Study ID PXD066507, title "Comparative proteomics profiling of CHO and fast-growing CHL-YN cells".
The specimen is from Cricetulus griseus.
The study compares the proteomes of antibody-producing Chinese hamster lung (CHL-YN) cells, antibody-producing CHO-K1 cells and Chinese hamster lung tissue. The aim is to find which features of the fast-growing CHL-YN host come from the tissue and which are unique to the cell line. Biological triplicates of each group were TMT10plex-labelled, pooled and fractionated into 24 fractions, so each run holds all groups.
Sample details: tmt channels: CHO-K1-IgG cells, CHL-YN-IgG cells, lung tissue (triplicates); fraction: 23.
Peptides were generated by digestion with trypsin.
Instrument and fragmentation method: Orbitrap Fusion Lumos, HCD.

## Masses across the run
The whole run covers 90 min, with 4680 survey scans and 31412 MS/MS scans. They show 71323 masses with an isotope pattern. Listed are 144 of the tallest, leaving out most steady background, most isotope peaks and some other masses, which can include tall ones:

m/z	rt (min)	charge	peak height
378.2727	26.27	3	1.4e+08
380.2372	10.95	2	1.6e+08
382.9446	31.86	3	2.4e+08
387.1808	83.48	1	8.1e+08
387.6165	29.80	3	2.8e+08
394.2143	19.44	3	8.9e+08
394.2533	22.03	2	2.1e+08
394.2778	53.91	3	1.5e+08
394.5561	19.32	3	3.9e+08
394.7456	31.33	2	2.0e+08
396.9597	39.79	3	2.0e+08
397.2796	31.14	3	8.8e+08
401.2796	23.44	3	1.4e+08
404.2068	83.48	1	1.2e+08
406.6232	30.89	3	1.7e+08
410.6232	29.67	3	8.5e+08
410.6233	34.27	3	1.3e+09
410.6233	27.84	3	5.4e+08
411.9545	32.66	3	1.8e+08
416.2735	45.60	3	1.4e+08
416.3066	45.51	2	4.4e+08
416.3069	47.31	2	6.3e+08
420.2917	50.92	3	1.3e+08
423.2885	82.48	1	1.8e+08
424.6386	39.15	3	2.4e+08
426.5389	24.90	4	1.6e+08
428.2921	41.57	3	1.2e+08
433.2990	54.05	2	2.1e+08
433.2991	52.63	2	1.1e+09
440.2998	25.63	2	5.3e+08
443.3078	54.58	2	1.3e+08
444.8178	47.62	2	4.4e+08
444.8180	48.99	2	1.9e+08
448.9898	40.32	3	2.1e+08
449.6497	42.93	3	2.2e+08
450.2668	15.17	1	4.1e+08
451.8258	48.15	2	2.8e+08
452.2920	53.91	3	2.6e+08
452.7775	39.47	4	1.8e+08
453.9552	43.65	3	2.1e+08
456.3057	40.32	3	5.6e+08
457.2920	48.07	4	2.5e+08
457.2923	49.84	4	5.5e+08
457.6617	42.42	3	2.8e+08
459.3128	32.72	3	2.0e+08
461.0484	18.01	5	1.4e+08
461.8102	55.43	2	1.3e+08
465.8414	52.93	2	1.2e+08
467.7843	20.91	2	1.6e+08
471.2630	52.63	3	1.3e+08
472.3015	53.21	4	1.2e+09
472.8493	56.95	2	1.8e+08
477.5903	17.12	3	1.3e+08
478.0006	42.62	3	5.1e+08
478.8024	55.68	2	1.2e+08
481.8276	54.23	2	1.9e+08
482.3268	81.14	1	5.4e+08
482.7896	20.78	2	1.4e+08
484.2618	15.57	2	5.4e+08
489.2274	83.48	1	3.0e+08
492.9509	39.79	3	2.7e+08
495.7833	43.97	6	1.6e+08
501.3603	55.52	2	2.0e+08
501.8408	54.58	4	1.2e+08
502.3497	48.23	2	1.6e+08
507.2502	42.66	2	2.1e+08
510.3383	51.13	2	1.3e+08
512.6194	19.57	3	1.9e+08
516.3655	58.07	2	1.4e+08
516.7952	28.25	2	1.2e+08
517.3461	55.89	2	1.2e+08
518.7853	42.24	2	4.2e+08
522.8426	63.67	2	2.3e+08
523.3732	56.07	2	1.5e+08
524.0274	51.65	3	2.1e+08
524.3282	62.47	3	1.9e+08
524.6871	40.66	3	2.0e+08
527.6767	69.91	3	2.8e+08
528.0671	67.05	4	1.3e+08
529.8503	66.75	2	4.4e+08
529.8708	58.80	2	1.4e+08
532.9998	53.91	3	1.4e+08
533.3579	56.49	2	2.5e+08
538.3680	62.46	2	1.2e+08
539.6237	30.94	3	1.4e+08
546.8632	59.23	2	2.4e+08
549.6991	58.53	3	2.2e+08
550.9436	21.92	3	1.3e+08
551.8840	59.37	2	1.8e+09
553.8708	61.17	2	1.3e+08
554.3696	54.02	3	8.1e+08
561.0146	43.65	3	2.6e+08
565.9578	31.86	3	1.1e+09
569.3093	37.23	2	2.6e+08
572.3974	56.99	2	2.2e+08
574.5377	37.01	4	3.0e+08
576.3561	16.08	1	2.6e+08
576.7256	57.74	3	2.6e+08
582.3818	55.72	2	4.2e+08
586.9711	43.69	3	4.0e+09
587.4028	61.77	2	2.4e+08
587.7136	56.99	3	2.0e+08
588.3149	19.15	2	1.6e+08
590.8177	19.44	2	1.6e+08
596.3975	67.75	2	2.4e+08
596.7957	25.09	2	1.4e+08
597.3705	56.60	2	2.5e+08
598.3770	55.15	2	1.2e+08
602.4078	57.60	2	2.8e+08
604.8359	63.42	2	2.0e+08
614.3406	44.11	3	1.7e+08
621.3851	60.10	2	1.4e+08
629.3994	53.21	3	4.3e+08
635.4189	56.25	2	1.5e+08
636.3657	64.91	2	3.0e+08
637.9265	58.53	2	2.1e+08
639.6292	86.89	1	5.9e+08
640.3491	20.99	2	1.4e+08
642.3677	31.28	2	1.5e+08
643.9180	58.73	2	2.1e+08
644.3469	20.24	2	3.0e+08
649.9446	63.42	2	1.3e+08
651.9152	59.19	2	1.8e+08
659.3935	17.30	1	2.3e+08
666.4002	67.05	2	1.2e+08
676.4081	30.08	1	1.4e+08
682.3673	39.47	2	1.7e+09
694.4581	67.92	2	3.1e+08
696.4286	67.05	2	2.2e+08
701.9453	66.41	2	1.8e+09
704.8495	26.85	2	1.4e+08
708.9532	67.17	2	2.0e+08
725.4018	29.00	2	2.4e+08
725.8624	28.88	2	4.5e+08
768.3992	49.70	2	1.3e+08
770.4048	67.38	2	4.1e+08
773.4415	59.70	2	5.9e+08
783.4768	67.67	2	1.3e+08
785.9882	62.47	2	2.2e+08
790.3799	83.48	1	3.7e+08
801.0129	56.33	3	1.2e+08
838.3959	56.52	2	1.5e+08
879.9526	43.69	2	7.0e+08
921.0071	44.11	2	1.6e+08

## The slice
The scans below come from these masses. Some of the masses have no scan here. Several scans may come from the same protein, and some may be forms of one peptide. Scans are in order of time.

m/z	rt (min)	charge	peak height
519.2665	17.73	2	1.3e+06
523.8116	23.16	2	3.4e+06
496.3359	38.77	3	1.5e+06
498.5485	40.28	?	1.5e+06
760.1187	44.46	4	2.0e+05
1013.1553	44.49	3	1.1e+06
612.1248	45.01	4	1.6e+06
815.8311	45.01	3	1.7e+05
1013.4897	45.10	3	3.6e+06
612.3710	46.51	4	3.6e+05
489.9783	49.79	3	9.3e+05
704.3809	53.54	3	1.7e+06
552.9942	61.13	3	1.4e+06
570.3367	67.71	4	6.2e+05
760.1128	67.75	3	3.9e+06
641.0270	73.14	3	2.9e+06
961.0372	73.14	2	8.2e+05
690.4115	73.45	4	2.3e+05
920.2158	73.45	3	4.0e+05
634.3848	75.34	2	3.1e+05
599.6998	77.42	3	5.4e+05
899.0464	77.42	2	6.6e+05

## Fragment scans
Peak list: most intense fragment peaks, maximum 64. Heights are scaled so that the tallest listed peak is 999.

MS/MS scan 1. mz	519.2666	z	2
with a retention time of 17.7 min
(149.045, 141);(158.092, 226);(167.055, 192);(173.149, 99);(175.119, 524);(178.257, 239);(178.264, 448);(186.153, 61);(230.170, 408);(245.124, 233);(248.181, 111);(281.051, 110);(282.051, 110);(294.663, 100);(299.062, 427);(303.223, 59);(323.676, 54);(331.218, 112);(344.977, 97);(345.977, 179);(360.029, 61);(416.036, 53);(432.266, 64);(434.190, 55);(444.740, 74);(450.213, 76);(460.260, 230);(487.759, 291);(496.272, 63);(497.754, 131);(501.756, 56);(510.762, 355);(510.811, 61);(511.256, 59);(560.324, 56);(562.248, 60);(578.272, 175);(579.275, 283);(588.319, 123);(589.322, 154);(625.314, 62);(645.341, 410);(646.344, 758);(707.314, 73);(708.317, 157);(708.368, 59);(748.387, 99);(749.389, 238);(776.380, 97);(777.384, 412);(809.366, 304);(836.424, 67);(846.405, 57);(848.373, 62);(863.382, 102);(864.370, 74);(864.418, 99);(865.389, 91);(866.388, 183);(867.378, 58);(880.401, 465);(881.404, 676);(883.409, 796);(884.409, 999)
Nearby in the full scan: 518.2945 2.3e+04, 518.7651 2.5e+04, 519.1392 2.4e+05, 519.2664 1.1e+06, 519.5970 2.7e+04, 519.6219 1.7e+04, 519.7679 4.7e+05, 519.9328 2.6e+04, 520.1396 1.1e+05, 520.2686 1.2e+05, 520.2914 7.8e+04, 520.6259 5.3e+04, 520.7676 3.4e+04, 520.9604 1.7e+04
Ion assignments:
175.119: y1 +R
450.213: y4 +GMS
578.272: y5 +Q
707.314: y6 +E
331.218: b1 +(tmt)-T
460.260: b2 +E
588.319: b3 +Q
645.341: b4 +G
776.380: b5 +M
158.092: y1-NH3
245.124: y2-NH3
303.223: a1
432.266: a2
560.324: a3
748.387: a5
230.170: intact tag
Suggested sequence: (tmt)-TEQGMSR (prob. 99%)

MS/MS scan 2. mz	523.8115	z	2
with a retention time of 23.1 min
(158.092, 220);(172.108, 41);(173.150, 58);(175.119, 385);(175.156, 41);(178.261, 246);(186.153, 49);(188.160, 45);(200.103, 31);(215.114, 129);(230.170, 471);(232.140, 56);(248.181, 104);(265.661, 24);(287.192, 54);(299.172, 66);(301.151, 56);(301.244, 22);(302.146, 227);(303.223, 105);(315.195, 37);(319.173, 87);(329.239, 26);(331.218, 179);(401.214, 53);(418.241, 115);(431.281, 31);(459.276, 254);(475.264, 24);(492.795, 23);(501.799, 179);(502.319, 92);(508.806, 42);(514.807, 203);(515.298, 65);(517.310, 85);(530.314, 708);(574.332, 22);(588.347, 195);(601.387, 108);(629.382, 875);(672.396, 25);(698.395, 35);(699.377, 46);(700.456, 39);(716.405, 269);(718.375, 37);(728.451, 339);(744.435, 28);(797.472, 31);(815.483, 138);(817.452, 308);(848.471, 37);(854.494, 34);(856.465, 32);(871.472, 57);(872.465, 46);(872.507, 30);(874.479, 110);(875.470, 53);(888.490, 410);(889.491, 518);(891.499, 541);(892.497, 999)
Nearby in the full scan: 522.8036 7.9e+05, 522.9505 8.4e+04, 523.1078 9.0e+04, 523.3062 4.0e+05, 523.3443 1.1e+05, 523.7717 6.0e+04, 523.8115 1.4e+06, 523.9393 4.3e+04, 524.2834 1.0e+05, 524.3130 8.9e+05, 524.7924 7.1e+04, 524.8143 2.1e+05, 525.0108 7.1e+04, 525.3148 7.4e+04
Ion assignments:
175.119: y1 +R
232.140: y2 +G
319.173: y3 +S
418.241: y4 +V
517.310: y5 +V
588.347: y6 +A
716.405: y7 +Q
331.218: b1 +(tmt)-T
459.276: b2 +Q
530.314: b3 +A
629.382: b4 +V
728.451: b5 +V
815.483: b6 +S
872.507: b7 +G
158.092: y1-NH3
215.114: y2-NH3
302.146: y3-NH3
401.214: y4-NH3
698.395: y7-H2O
699.377: y7-NH3
797.472: b6-H2O
854.494: b7-H2O
303.223: a1
431.281: a2
502.319: a3
601.387: a4
700.456: a5
514.807: p-H2O 2+
515.298: p-NH3 2+
172.108: internal QA-CO
200.103: internal QA
299.172: internal QAV
230.170: intact tag
Suggested sequence: (tmt)-TQAVVSGR (prob. 99%)

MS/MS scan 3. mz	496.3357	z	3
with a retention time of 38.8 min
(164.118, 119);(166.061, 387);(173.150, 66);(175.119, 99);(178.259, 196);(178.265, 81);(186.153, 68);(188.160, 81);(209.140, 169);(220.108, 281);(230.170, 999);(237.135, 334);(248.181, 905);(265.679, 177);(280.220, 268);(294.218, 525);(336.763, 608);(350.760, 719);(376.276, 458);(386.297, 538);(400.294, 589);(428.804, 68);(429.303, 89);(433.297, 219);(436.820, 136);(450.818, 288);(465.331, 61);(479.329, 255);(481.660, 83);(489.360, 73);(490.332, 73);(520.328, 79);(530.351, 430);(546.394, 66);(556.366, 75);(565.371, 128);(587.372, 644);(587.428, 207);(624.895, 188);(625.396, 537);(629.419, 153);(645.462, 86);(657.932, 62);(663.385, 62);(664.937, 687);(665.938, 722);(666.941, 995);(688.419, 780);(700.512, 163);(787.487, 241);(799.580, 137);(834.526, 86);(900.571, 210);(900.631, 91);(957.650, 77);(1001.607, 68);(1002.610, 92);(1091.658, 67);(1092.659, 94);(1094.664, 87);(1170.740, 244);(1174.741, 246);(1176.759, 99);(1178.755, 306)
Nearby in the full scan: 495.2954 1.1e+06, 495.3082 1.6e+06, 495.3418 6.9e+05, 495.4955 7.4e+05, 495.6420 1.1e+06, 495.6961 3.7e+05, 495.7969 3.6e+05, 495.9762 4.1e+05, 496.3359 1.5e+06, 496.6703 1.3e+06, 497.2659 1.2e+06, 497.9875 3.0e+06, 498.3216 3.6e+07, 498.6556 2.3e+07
Ion assignments:
376.276: y1 +K(tmt)
433.297: y2 +G
530.351: y3 +P
265.679: y3 2+
587.372: y4 +G
688.419: y5 +T
787.487: y6 +V
900.571: y7 +L
587.428: b1 +(tmt)-K(tmt)
294.218: b1 2+
700.512: b2 +L
350.760: b2 2+
799.580: b3 +V
400.294: b3 2+
900.631: b4 +T
450.818: b4 2+
957.650: b5 +G
479.329: b5 2+
556.366: b7 2+ +PG
490.332: p-H2O 3+
230.170: intact tag
Suggested sequence: (tmt)-K(tmt)LVTGPGK(tmt) (prob. 99%)

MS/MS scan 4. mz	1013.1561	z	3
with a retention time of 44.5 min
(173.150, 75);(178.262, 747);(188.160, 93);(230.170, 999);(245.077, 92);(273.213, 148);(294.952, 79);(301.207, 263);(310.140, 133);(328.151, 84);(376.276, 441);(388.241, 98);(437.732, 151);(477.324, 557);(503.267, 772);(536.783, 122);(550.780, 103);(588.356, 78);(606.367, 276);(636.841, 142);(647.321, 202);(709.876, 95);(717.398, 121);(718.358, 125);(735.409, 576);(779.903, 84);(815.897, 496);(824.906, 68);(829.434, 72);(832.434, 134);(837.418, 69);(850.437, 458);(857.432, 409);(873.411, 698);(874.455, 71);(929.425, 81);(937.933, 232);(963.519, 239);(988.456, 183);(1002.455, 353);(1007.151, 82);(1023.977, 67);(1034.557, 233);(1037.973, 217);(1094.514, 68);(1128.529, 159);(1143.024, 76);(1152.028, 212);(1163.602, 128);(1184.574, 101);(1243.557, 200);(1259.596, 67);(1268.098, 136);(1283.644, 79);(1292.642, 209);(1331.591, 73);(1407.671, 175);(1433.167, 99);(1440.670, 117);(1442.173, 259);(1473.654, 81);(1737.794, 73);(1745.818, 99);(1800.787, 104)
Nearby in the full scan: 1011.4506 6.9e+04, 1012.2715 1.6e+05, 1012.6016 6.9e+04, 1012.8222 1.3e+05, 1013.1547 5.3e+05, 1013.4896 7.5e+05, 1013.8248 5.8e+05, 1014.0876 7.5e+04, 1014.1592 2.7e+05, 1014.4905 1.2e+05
Ion assignments:
376.276: y1 +K(tmt)
477.324: y2 +T
606.367: y3 +E
735.409: y4 +E
850.437: y5 +D
963.519: y6 +L
1034.557: y7 +A
1163.602: y8 +E
1292.642: y9 +E
1407.671: y10 +D
1737.794: y13 +TND
1268.098: y21 2+
301.207: b1 +(tmt)-A
388.241: b2 +S
503.267: b3 +N(deam)
647.321: b5 +GS
718.358: b6 +A
874.455: b7 +R
437.732: b7 2+
550.780: b9 2+ +PE
815.897: b14 2+
1745.818: b15 +D
873.411: b15 2+
937.933: b16 2+ +E
1002.455: b17 2+ +E
1037.973: b18 2+ +A
1094.514: b19 2+ +L
1152.028: b20 2+ +D
1331.591: b23 2+ +EET
588.356: y3-H2O
717.398: y4-H2O
1259.596: y21-NH3 2+
857.432: b7-NH3
1184.574: b10-NH3
1283.644: b11-NH3
929.425: b16-NH3 2+
1143.024: b20-H2O 2+
273.213: a1
1007.151: p-H2O 3+
245.077: internal DE
310.140: internal PET-H2O
328.151: internal PET
230.170: intact tag
Suggested sequence: (tmt)-ASN(deam)GSARPETVTNDDEEALDEETK(tmt) (prob. 99%)

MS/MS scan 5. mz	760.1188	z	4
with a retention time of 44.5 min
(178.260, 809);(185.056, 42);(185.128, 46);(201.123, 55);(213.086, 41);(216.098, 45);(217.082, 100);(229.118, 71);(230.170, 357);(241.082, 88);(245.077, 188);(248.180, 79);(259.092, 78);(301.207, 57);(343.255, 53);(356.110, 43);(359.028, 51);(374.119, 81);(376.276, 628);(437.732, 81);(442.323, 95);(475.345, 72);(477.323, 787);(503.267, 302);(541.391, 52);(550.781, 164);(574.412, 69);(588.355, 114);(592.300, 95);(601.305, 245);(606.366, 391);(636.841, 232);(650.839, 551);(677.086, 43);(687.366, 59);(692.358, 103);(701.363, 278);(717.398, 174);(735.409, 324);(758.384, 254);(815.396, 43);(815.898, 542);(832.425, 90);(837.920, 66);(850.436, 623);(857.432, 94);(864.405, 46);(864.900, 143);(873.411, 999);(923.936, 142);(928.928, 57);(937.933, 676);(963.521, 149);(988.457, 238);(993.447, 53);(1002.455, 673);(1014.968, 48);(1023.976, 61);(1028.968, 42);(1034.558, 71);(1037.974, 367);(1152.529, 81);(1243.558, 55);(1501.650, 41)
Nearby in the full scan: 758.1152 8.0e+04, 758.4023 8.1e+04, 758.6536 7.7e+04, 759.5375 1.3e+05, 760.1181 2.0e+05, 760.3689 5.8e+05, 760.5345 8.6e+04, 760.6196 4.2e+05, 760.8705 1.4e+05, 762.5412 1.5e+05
The same neutral mass as scan 4, in a different charge state and at about the same time. The peaks in common include scan 4's b18 2+, y1, y2, y3, y4, y5, y6 and y7.
Ion assignments:
376.276: y1 +K(tmt)
477.323: y2 +T
606.366: y3 +E
735.409: y4 +E
850.436: y5 +D
963.521: y6 +L
1034.558: y7 +A
301.207: b1 +(tmt)-A
503.267: b3 +SN(deam)
437.732: b7 2+
550.781: b9 2+ +PE
601.305: b10 2+ +T
650.839: b11 2+ +V
701.363: b12 2+ +T
758.384: b13 2+ +N
815.898: b14 2+ +D
873.411: b15 2+ +D
937.933: b16 2+ +E
1002.455: b17 2+ +E
1037.974: b18 2+ +A
588.355: y3-H2O
717.398: y4-H2O
832.425: y5-H2O
857.432: b7-NH3
592.300: b10-H2O 2+
692.358: b12-H2O 2+
864.405: b15-H2O 2+
864.900: b15-NH3 2+
928.928: b16-H2O 2+
993.447: b17-H2O 2+
1028.968: b18-H2O 2+
185.128: internal AL
201.123: internal TV
216.098: internal TN
217.082: internal DE-CO
229.118: internal LD
241.082: internal EE-H2O
245.077: internal DE
259.092: internal EE
356.110: internal DEE-H2O
374.119: internal DEE
230.170: intact tag
Suggested sequence: (tmt)-ASN(deam)GSARPETVTNDDEEALDEETK(tmt) (prob. 98%)

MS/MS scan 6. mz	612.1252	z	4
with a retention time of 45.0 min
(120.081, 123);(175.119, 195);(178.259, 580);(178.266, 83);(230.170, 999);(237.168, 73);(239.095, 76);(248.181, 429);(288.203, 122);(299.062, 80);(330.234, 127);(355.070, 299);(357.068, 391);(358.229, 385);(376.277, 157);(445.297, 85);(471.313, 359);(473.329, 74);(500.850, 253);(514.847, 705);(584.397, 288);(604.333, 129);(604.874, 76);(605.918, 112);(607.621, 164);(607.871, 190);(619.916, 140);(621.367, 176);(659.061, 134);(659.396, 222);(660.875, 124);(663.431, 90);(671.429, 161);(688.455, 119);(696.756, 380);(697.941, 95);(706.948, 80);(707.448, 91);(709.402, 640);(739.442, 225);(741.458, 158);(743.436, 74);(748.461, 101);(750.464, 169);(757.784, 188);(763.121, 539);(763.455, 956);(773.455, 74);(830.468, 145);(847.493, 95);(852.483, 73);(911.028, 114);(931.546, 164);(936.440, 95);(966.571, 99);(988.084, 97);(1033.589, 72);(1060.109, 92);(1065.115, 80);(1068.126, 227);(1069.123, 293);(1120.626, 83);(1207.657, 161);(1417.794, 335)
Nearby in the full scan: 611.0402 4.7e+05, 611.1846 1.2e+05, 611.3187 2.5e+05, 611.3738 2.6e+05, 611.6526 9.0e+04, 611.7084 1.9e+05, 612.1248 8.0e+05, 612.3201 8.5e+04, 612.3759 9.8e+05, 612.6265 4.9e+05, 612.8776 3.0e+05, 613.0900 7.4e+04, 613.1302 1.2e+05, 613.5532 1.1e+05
Ion assignments:
175.119: y1 +R
847.493: y5
1033.589: y7 +SV
1120.626: y8 +S
1207.657: y9 +S
604.333: y9 2+
660.875: y10 2+ +L
1417.794: y11 +P
709.402: y11 2+
931.546: y13 2+ +SK(tmt)
621.367: y13 3+
988.084: y14 2+ +I
659.061: y14 3+
696.756: y15 3+ +L
358.229: b1 +(tmt)-Q
471.313: b2 +L
584.397: b3 +I
671.429: b4 +S
514.847: b5 2+ +K(tmt)
619.916: b7 2+ +PL
663.431: b8 2+ +S
706.948: b9 2+ +S
750.464: b10 2+ +S
743.436: y4-NH3
830.468: y5-NH3
697.941: b9-H2O 2+
741.458: b10-H2O 2+
330.234: a1
607.621: p-H2O 4+
607.871: p-NH3 4+
445.297: internal SK(tmt)
230.170: intact tag
659.396: y14 3+ isotope
707.448: b9 2+ isotope
Suggested sequence: (tmt)-QLISK(tmt)PLSSSVSNNK(tmt)R (prob. 99%)

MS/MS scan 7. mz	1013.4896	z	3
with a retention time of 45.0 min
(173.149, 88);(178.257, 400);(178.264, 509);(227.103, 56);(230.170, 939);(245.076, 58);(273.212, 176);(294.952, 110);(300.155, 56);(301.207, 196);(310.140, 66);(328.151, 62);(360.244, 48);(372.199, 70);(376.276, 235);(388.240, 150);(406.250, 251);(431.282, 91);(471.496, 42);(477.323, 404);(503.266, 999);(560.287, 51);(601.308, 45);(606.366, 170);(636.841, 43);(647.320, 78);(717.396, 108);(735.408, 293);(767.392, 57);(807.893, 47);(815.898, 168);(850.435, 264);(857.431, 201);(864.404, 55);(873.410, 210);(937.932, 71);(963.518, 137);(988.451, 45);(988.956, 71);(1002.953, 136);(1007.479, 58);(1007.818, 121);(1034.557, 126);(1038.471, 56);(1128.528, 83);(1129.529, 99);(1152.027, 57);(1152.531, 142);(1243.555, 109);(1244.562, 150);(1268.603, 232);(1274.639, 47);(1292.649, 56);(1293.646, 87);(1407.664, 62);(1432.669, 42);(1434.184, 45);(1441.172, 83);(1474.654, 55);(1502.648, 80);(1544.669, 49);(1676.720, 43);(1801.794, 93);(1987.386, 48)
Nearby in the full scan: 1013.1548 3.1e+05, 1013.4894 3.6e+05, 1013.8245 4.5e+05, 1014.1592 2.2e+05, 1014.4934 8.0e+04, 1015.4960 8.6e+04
Ion assignments:
376.276: y1 +K(tmt)
477.323: y2 +T
606.366: y3 +E
735.408: y4 +E
850.435: y5 +D
963.518: y6 +L
1034.557: y7 +A
1292.649: y9 +EE
1407.664: y10 +D
301.207: b1 +(tmt)-A
388.240: b2 +S
503.266: b3 +N(deam)
560.287: b4 +G
647.320: b5 +S
601.308: b10 2+
815.898: b14 2+
873.410: b15 2+ +D
937.932: b16 2+ +E
1152.027: b20 2+
717.396: y4-H2O
1274.639: y9-H2O
857.431: b7-NH3
864.404: b15-H2O 2+
273.212: a1
360.244: a2
1007.479: p-NH3 3+
227.103: internal PE
245.076: internal DE
300.155: internal ALD
310.140: internal PET-H2O
328.151: internal PET
372.199: internal GSAR
230.170: intact tag
1007.818: p-NH3 3+ isotope
1152.531: b20 2+ isotope
1293.646: y9 isotope
Suggested sequence: (tmt)-ASN(deam)GSARPETVTNDDEEALDEETK(tmt) at M+1 (prob. 90%)

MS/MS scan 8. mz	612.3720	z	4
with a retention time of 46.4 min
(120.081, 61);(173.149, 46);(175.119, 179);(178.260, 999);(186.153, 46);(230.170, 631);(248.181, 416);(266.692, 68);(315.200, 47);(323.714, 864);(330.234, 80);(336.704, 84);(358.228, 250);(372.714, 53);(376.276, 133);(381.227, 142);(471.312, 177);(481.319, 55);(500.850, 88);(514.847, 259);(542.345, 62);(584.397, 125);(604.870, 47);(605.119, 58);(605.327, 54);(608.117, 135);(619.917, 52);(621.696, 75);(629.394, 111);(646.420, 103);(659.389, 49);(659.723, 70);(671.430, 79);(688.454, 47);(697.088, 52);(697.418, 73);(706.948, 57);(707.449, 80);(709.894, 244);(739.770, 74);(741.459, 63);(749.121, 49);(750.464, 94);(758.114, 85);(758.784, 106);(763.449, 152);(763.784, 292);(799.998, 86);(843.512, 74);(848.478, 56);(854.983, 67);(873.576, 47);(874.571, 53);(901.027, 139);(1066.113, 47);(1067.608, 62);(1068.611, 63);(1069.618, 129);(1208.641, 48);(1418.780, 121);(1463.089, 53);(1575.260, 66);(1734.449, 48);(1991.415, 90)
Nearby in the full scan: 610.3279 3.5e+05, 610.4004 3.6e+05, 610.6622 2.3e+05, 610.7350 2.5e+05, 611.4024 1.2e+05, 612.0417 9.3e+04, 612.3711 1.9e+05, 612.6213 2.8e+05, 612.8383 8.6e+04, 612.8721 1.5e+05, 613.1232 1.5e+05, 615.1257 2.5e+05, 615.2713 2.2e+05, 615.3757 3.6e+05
Compared with scan 6, this peptide measures about 0.99 Da heavier. The peaks in common include that scan's b2, b3, b4, b5 2+, b7 2+, b9 2+, b10 2+ and y1. Moved by the same mass, divided by the ion's charge: scan 6's y5 to 848.478, y9 to 1208.641, y11 to 1418.780, y11 2+ to 709.894, y13 3+ to 621.696.
Ion assignments:
175.119: y1 +R
266.692: y2 2+ +K(tmt)
646.420: y3 +N
323.714: y3 2+
381.227: y4 2+ +N(deam)
848.478: y5 +S
1208.641: y9
1418.780: y11 +PL
709.894: y11 2+
621.696: y13 3+ +SK(tmt)
659.389: y14 3+ +I
697.088: y15 3+ +L
358.228: b1 +(tmt)-Q
471.312: b2 +L
584.397: b3 +I
671.430: b4 +S
514.847: b5 2+ +K(tmt)
619.917: b7 2+ +PL
706.948: b9 2+ +SS
750.464: b10 2+ +S
799.998: b11 2+ +V
843.512: b12 2+ +S
901.027: b13 2+ +N(deam)
758.114: b15 3+ +NK(tmt)
629.394: y3-NH3
315.200: y3-NH3 2+
372.714: y4-NH3 2+
741.459: b10-H2O 2+
330.234: a1
608.117: p-NH3 4+
230.170: intact tag
659.723: y14 3+ isotope
697.418: y15 3+ isotope
707.449: b9 2+ isotope
Suggested sequence: (tmt)-QLISK(tmt)PLSSSVSN(deam)NK(tmt)R (prob. 99%)

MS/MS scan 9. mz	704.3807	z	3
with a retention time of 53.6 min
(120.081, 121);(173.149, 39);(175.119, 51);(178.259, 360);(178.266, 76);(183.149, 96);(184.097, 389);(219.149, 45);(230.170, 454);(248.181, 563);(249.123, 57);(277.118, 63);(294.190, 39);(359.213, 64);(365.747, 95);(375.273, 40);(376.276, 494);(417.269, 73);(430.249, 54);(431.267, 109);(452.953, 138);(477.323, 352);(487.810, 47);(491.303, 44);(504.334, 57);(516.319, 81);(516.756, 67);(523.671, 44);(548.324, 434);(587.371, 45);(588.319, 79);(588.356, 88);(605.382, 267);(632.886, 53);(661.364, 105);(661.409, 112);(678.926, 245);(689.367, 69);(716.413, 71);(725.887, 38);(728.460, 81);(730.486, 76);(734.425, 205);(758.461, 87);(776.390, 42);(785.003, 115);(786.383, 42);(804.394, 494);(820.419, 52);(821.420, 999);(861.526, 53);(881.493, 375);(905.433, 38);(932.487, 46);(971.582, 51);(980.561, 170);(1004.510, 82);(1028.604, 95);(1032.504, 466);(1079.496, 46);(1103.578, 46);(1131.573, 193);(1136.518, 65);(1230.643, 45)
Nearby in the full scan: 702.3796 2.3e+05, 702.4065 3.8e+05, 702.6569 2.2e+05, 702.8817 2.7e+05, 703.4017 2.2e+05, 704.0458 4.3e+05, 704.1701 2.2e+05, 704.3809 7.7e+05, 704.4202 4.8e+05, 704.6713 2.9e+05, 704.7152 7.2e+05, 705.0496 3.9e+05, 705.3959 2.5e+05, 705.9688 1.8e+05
Ion assignments:
376.276: y1 +K(tmt)
477.323: y2 +T
605.382: y3 +Q
734.425: y4 +E
881.493: y5 +F
980.561: y6 +V
359.213: b1 +(tmt)-E
430.249: b2 +A
588.319: b4 +GT
689.367: b5 +T
804.394: b6 +D
1032.504: b7 +K(succ)
516.756: b7 2+
1131.573: b8 +V
1230.643: b9 +V
587.371: y3-H2O
588.356: y3-NH3
294.190: y3-H2O 2+
716.413: y4-H2O
786.383: b6-H2O
1004.510: a7
1103.578: a8
120.081: Imm-F
230.170: intact tag
Suggested sequence: (tmt)-EAGTTDK(succ)VVFEQTK(tmt) (prob. 90%)

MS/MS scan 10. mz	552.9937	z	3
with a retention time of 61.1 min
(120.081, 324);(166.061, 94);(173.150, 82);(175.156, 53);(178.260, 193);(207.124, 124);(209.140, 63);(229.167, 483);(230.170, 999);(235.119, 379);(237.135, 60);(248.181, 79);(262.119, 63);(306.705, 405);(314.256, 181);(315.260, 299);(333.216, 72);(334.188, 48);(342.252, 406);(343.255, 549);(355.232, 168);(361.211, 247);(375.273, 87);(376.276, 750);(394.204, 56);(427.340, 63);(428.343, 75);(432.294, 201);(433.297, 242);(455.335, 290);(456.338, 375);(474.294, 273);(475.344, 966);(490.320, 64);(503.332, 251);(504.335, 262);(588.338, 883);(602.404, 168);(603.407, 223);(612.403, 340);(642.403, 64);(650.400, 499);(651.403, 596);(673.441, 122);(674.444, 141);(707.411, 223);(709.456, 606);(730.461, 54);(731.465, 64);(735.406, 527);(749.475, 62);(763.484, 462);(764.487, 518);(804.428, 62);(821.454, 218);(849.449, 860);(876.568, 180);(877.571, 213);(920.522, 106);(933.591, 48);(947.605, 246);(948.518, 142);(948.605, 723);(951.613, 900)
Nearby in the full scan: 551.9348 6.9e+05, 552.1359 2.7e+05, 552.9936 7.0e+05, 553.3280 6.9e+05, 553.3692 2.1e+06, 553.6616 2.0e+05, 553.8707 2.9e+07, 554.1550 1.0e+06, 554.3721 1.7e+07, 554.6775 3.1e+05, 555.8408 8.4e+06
Ion assignments:
376.276: y1 +K(tmt)
475.344: y2 +V
612.403: y3 +H
306.705: y3 2+
709.456: y4 +P
355.232: y4 2+
361.211: b1 +(tmt)-M
474.294: b2 +L
588.338: b3 +N
735.406: b4 +F
849.449: b5 +N
948.518: b6 +V
333.216: a1
707.411: a4
821.454: a5
920.522: a6
334.188: internal VPH
120.081: Imm-F
230.170: intact tag
Suggested sequence: (tmt)-MLNFNVPHVK(tmt) (prob. 99%)

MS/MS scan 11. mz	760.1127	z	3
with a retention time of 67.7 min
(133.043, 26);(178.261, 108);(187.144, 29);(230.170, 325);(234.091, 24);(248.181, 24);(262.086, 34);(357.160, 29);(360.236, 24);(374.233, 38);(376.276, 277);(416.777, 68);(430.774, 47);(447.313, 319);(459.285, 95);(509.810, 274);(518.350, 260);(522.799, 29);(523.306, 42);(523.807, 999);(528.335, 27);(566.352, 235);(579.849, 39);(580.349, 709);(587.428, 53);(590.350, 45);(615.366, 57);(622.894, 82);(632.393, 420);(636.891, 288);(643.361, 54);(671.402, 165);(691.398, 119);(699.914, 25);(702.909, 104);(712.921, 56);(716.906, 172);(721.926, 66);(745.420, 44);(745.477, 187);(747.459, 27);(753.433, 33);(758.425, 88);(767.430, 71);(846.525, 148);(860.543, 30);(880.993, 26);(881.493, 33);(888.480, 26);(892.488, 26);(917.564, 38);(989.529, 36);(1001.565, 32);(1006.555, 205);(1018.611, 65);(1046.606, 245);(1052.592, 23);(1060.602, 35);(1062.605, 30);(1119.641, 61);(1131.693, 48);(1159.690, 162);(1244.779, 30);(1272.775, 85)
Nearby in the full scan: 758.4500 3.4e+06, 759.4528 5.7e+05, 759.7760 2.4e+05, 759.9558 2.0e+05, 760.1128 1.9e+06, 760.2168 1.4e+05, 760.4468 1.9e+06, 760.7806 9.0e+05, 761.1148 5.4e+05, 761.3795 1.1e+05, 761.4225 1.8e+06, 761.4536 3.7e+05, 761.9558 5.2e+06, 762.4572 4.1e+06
Ion assignments:
376.276: y1 +K(tmt)
447.313: y2 +A
518.350: y3 +A
632.393: y4 +N
745.477: y5 +L
846.525: y6 +T
1006.555: y7 +C(cam)
1119.641: y8 +I
587.428: b1 +(tmt)-K(tmt)
747.459: b2 +C(cam)
374.233: b2 2+
860.543: b3 +L
430.774: b3 2+
917.564: b4 +G
459.285: b4 2+
1046.606: b5 +E
523.807: b5 2+
1159.690: b6 +L
580.349: b6 2+
1272.775: b7 +I
636.891: b7 2+
716.906: b8 2+ +C(cam)
767.430: b9 2+ +T
880.993: b11 2+ +LN
615.366: y4-NH3
989.529: y7-NH3
758.425: b9-H2O 2+
1018.611: a5
1131.693: a6
1244.779: a7
234.091: internal C(cam)T-CO
262.086: internal C(cam)T
133.043: Imm-C(cam)
230.170: intact tag
881.493: b11 2+ isotope
Suggested sequence: (tmt)-K(tmt)C(cam)LGELIC(cam)TLNAAK(tmt) (prob. 99%)

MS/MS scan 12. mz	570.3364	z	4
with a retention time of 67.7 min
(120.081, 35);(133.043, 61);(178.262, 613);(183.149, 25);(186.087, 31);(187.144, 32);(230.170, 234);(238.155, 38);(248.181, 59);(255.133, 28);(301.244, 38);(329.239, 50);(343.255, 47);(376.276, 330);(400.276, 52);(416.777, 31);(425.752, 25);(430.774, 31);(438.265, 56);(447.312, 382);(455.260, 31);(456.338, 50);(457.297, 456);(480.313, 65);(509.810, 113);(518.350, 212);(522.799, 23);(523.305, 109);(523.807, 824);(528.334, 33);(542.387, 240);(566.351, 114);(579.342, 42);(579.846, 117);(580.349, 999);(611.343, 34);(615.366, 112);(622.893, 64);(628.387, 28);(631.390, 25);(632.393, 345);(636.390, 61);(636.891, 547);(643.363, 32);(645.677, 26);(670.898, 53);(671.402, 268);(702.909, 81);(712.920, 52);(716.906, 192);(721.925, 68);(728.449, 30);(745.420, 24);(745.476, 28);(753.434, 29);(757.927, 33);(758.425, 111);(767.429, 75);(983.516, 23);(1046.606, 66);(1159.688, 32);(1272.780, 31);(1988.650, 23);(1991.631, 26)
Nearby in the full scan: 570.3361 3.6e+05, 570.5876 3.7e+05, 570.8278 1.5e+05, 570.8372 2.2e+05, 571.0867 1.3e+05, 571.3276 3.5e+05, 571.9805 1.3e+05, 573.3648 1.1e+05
The same neutral mass as scan 11, in a different charge state and at about the same time. Shared peaks include scan 11's b7 2+, b8 2+, b9 2+, y1, y2, y3, y4 and y5.
Ion assignments:
376.276: y1 +K(tmt)
447.312: y2 +A
518.350: y3 +A
632.393: y4 +N
745.476: y5 +L
430.774: b3 2+ +(tmt)-K(tmt)C(cam)L
1046.606: b5 +GE
523.807: b5 2+
1159.688: b6 +L
580.349: b6 2+
1272.780: b7 +I
636.891: b7 2+
716.906: b8 2+ +C(cam)
767.429: b9 2+ +T
615.366: y4-NH3
728.449: y5-NH3
757.927: y12-NH3 2+
758.425: b9-H2O 2+
186.087: internal NA
133.043: Imm-C(cam)
230.170: intact tag
Suggested sequence: (tmt)-K(tmt)C(cam)LGELIC(cam)TLNAAK(tmt) (prob. 99%)

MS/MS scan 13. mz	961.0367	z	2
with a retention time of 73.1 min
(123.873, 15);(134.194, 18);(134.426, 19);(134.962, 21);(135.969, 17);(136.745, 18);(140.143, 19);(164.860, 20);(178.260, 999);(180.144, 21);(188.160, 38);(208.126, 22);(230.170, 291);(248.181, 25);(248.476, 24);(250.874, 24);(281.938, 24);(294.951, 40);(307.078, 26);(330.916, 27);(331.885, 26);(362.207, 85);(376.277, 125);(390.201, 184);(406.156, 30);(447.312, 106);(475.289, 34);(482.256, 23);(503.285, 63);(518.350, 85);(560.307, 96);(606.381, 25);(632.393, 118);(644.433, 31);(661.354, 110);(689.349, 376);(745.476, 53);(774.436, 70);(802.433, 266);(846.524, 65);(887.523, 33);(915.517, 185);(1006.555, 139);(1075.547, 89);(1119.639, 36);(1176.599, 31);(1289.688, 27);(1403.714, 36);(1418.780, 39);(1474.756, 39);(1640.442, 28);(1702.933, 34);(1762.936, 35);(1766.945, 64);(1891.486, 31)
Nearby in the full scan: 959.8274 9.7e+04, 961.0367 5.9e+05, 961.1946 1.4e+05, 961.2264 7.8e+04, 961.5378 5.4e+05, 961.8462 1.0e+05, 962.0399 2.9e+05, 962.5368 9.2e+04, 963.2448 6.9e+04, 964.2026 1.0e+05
Relative to scan 11, this peptide measures about 357.26 Da lighter. Shared peaks include that scan's y1, y2, y3, y4, y5, y6, y7 and y8. Shifted by that mass: scan 11's b2 to 390.201 (b1 here), b3 to 503.285 (b2 here), b4 to 560.307 (b3 here), b5 to 689.349 (b4 here), b6 to 802.433 (b5 here).
Ion assignments:
376.277: y1 +K(tmt)
447.312: y2 +A
518.350: y3 +A
632.393: y4 +N
745.476: y5 +L
846.524: y6 +T
1006.555: y7 +C(cam)
1119.639: y8 +I
1418.780: y11 +GEL
390.201: b1 +(tmt)-C(cam)
503.285: b2 +L
560.307: b3 +G
689.349: b4 +E
802.433: b5 +L
915.517: b6 +I
1075.547: b7 +C(cam)
1176.599: b8 +T
1289.688: b9 +L
1403.714: b10 +N
1474.756: b11 +A
362.207: a1
475.289: a2
661.354: a4
774.436: a5
887.523: a6
230.170: intact tag
Suggested sequence: (tmt)-C(cam)LGELIC(cam)TLNAAK(tmt) (prob. 99%)

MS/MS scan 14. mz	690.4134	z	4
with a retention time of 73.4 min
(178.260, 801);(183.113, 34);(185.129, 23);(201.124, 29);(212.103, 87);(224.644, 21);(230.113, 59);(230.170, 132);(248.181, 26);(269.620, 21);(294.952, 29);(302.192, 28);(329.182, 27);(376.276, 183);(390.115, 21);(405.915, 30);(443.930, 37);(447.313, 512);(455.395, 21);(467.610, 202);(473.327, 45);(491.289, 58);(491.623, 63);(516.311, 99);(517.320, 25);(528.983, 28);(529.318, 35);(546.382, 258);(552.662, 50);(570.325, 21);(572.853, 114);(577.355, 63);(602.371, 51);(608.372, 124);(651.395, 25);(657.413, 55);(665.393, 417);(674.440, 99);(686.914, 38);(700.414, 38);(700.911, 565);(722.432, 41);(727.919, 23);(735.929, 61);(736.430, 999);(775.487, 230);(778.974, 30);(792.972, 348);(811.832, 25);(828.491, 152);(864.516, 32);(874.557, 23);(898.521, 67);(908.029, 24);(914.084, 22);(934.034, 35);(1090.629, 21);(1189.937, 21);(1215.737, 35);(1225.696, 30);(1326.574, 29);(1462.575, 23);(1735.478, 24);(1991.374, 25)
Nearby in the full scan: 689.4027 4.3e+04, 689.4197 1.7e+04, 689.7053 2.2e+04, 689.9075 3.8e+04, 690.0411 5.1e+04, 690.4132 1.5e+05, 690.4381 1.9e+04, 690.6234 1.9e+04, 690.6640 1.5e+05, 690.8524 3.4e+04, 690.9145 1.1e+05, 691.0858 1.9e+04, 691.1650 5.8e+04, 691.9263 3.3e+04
Ion assignments:
376.276: y1 +K(tmt)
447.313: y2 +A
546.382: y3 +V
674.440: y4 +Q
775.487: y5 +T
874.557: y6 +V
864.516: y16 2+
516.311: b5 2+
572.853: b6 2+ +I
1215.737: b7 +A
608.372: b7 2+
665.393: b8 2+ +N
700.911: b9 2+ +A
736.430: b10 2+ +A
792.972: b11 2+ +L
828.491: b12 2+ +A
657.413: y4-NH3
727.919: b10-NH3 2+
898.521: b14-H2O 2+
934.034: b15-H2O 2+
183.113: internal VT-H2O
185.129: internal IA
201.124: internal VT
212.103: internal TQ-H2O
230.113: internal TQ
329.182: internal VTQ
230.170: intact tag
Suggested sequence: (tmt)-SK(tmt)LEDIANAALAASAVTQVAK(tmt) (prob. 99%)

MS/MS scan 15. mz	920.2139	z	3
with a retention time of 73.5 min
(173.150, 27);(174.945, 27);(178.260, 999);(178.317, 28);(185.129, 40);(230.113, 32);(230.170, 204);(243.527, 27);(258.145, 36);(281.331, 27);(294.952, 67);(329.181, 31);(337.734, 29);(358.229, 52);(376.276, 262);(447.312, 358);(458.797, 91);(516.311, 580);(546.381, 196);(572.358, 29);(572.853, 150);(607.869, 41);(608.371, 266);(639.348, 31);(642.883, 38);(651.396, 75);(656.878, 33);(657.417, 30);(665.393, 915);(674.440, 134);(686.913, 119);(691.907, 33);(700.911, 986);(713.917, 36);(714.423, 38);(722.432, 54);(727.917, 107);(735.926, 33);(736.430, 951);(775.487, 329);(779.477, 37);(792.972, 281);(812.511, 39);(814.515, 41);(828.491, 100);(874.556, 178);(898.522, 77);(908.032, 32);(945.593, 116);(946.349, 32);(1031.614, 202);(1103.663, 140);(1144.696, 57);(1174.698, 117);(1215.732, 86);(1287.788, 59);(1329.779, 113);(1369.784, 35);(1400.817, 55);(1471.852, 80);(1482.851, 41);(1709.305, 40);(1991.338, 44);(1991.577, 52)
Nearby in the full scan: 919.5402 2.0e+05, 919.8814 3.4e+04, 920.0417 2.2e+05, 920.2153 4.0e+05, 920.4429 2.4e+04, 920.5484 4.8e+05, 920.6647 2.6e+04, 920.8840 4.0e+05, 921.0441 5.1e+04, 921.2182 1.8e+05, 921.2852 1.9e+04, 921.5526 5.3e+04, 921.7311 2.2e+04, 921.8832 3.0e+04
The same neutral mass as scan 14, at another charge and at about the same time. Recurring here: that scan's b11 2+, b12 2+, y1, y2, y3, y4, y5 and y6.
Ion assignments:
376.276: y1 +K(tmt)
447.312: y2 +A
546.381: y3 +V
674.440: y4 +Q
775.487: y5 +T
874.556: y6 +V
945.593: y7 +A
1103.663: y9 +AS
1174.698: y10 +A
1287.788: y11 +L
337.734: b2 2+ +(tmt)-SK(tmt)
458.797: b4 2+ +LE
1031.614: b5 +D
516.311: b5 2+
1144.696: b6 +I
572.853: b6 2+
1215.732: b7 +A
608.371: b7 2+
1329.779: b8 +N
665.393: b8 2+
1400.817: b9 +A
700.911: b9 2+
1471.852: b10 +A
736.430: b10 2+
792.972: b11 2+ +L
828.491: b12 2+ +A
657.417: y4-NH3
656.878: b8-NH3 2+
691.907: b9-H2O 2+
727.917: b10-NH3 2+
898.522: b14-H2O 2+
185.129: internal IA
230.113: internal TQ
258.145: internal SAV
329.181: internal VTQ
230.170: intact tag
Suggested sequence: (tmt)-SK(tmt)LEDIANAALAASAVTQVAK(tmt) (prob. 99%)

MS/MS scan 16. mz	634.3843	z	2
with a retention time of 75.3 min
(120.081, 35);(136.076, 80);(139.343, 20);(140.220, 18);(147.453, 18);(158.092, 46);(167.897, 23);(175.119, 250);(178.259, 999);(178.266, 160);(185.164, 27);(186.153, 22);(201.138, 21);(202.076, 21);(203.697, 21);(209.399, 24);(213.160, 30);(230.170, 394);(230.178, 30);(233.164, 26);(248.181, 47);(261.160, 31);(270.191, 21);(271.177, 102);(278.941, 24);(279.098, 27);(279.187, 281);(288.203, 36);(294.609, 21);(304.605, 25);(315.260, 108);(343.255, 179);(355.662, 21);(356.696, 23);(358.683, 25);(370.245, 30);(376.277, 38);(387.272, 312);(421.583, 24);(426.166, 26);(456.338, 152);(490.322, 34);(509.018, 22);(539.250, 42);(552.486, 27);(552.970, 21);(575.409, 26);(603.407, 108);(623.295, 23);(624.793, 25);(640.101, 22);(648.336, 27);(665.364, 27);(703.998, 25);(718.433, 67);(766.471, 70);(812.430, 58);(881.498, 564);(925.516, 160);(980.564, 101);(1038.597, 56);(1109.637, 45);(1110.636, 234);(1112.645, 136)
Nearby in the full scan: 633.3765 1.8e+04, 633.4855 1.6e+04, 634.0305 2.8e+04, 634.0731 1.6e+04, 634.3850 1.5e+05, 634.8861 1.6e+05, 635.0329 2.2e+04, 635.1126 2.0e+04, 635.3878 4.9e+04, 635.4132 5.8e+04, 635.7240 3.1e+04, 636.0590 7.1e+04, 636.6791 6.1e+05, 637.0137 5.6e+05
Ion assignments:
175.119: y1 +R
288.203: y2 +L
387.272: y3 +V
665.364: y5 +YD
812.430: y6 +F
925.516: y7 +L
343.255: b1 +(tmt)-I
456.338: b2 +L
603.407: b3 +F
766.471: b4 +Y
881.498: b5 +D
980.564: b6 +V
158.092: y1-NH3
270.191: y2-H2O
271.177: y2-NH3
370.245: y3-NH3
648.336: y5-NH3
315.260: a1
575.409: a3
185.164: internal VL-CO
213.160: internal VL
233.164: internal LF-CO
261.160: internal LF
279.098: internal YD
426.166: internal FYD
539.250: internal LFYD
120.081: Imm-F
136.076: Imm-Y
230.170: intact tag
Suggested sequence: (tmt)-ILFYDVLR (prob. 99%)

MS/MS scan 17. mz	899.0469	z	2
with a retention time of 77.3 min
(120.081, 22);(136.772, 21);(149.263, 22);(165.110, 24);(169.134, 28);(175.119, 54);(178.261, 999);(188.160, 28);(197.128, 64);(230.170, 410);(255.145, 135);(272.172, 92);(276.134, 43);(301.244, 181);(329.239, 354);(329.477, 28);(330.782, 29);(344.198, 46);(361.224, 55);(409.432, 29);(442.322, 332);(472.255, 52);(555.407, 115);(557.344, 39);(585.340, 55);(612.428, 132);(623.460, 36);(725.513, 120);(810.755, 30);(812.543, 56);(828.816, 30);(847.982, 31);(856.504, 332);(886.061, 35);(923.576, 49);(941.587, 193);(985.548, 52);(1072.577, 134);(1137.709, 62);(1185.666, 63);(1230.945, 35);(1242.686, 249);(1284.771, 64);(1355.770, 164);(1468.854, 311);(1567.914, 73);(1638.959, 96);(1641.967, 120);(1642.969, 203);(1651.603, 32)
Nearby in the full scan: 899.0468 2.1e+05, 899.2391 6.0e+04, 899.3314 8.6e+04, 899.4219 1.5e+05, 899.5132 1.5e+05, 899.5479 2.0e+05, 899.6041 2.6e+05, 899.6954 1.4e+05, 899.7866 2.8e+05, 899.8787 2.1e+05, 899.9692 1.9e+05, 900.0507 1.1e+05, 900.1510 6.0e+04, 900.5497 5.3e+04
Ion assignments:
175.119: y1 +R
272.172: y2 +P
856.504: y7
985.548: y8 +E
1072.577: y9 +S
1185.666: y10 +L
1242.686: y11 +G
1355.770: y12 +L
1468.854: y13 +L
329.239: b1 +(tmt)-V
442.322: b2 +L
555.407: b3 +L
612.428: b4 +G
725.513: b5 +L
812.543: b6 +S
941.587: b7 +E
1137.709: b9 +PV
1284.771: b10 +F
255.145: y2-NH3
923.576: b7-H2O
301.244: a1
169.134: internal PV-CO
197.128: internal PV
276.134: internal FQ
344.198: internal PVF
472.255: internal PVFQ
585.340: internal PVFQL
120.081: Imm-F
230.170: intact tag
Suggested sequence: (tmt)-VLLGLSEPVFQLPR (prob. 99%)

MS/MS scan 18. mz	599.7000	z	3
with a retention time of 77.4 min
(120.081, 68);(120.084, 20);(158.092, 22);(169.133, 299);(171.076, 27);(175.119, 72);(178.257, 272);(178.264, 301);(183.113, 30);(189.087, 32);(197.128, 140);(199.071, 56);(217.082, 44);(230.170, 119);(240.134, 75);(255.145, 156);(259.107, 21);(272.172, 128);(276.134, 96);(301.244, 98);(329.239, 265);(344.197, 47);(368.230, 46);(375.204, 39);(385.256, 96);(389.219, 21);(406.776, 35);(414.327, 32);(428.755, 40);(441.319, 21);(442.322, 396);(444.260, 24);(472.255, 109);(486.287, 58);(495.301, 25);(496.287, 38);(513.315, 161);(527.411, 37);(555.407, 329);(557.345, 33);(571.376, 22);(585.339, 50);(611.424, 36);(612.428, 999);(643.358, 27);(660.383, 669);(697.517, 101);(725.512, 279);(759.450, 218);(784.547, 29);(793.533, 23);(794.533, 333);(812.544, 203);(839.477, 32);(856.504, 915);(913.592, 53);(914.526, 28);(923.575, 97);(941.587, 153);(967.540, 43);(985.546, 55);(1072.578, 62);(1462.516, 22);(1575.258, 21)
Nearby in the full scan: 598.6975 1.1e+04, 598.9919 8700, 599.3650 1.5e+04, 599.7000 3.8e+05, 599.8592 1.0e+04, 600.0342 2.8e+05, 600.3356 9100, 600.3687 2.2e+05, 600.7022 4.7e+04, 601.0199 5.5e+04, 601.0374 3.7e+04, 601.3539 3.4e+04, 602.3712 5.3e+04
Same neutral mass as scan 17, in a different charge state and at about the same time. Shared peaks include that scan's b5, b6, b7, y1, y2, y7, y8 and y9.
Ion assignments:
175.119: y1 +R
272.172: y2 +P
385.256: y3 +L
513.315: y4 +Q
660.383: y5 +F
759.450: y6 +V
856.504: y7 +P
428.755: y7 2+
985.546: y8 +E
1072.578: y9 +S
329.239: b1 +(tmt)-V
442.322: b2 +L
555.407: b3 +L
612.428: b4 +G
725.512: b5 +L
812.544: b6 +S
941.587: b7 +E
158.092: y1-NH3
255.145: y2-NH3
368.230: y3-NH3
495.301: y4-H2O
496.287: y4-NH3
643.358: y5-NH3
839.477: y7-NH3
967.540: y8-H2O
794.533: b6-H2O
923.575: b7-H2O
301.244: a1
414.327: a2
527.411: a3
697.517: a5
784.547: a6
913.592: a7
169.133: internal PV-CO
189.087: internal SE-CO
197.128: internal PV
199.071: internal SE-H2O
217.082: internal SE
276.134: internal FQ
344.197: internal PVF
375.204: internal VFQ
389.219: internal FQL
472.255: internal PVFQ
585.339: internal PVFQL
120.081: Imm-F
230.170: intact tag
Suggested sequence: (tmt)-VLLGLSEPVFQLPR (prob. 99%)

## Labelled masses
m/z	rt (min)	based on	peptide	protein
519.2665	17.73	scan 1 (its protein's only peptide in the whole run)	(tmt)-TEQGMSR	Taok1 (rests on one peptide)
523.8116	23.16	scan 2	(tmt)-TQAVVSGR	Ythdc1
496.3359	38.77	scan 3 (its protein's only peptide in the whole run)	(tmt)-K(tmt)LVTGPGK(tmt)	Twinkle mtDNA helicase (G3IJ66) (rests on one peptide)
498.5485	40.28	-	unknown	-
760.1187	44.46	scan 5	(tmt)-ASN(deam)GSARPETVTNDDEEALDEETK(tmt)	RNA-binding protein 25 (G3HNF0)
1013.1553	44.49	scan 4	(tmt)-ASN(deam)GSARPETVTNDDEEALDEETK(tmt)	RNA-binding protein 25 (G3HNF0)
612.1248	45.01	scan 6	(tmt)-QLISK(tmt)PLSSSVSNNK(tmt)R	Ythdc1
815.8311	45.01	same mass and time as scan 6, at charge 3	(tmt)-QLISK(tmt)PLSSSVSNNK(tmt)R	Ythdc1
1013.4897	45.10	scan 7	(tmt)-ASN(deam)GSARPETVTNDDEEALDEETK(tmt) at M+1	RNA-binding protein 25 (G3HNF0)
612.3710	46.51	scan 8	(tmt)-QLISK(tmt)PLSSSVSN(deam)NK(tmt)R	Ythdc1
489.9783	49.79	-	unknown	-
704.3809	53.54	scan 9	(tmt)-EAGTTDK(succ)VVFEQTK(tmt)	Triosephosphate isomerase (A0A8C2N272)
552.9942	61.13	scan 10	(tmt)-MLNFNVPHVK(tmt)	Sec1 family domain-containing protein 1 (A0A061I230)
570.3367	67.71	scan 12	(tmt)-K(tmt)C(cam)LGELIC(cam)TLNAAK(tmt)	Triosephosphate isomerase (A0A8C2N272)
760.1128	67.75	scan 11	(tmt)-K(tmt)C(cam)LGELIC(cam)TLNAAK(tmt)	Triosephosphate isomerase (A0A8C2N272)
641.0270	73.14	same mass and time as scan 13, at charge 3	(tmt)-C(cam)LGELIC(cam)TLNAAK(tmt)	Triosephosphate isomerase (A0A8C2N272)
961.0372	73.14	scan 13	(tmt)-C(cam)LGELIC(cam)TLNAAK(tmt)	Triosephosphate isomerase (A0A8C2N272)
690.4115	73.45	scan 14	(tmt)-SK(tmt)LEDIANAALAASAVTQVAK(tmt)	Sec1 family domain-containing protein 1 (A0A061I230)
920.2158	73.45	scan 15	(tmt)-SK(tmt)LEDIANAALAASAVTQVAK(tmt)	Sec1 family domain-containing protein 1 (A0A061I230)
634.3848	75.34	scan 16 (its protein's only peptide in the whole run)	(tmt)-ILFYDVLR	a variant or close relative of Plch1 (rests on one peptide)
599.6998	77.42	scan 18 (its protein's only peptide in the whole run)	(tmt)-VLLGLSEPVFQLPR	Mfn1 (rests on one peptide)
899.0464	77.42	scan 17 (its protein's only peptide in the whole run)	(tmt)-VLLGLSEPVFQLPR	Mfn1 (rests on one peptide)

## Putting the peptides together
- Scans 2, 6 and 8: 2 peptides of YTH domain-containing family protein (Ythdc1, A0A8C2LB14). These scans cover residues 68-83 and 675-682 of its 733 residues.
- Scans 9, 11, 12 and 13: 3 peptides of Triosephosphate isomerase (A0A8C2N272). These scans cover residues 57-70 and 173-186 of its 286 residues.
- Scans 10, 14 and 15: 2 peptides of Sec1 family domain-containing protein 1 (H671_5g15095, A0A061I230). These scans cover residues 23-32 and 122-142 of its 681 residues.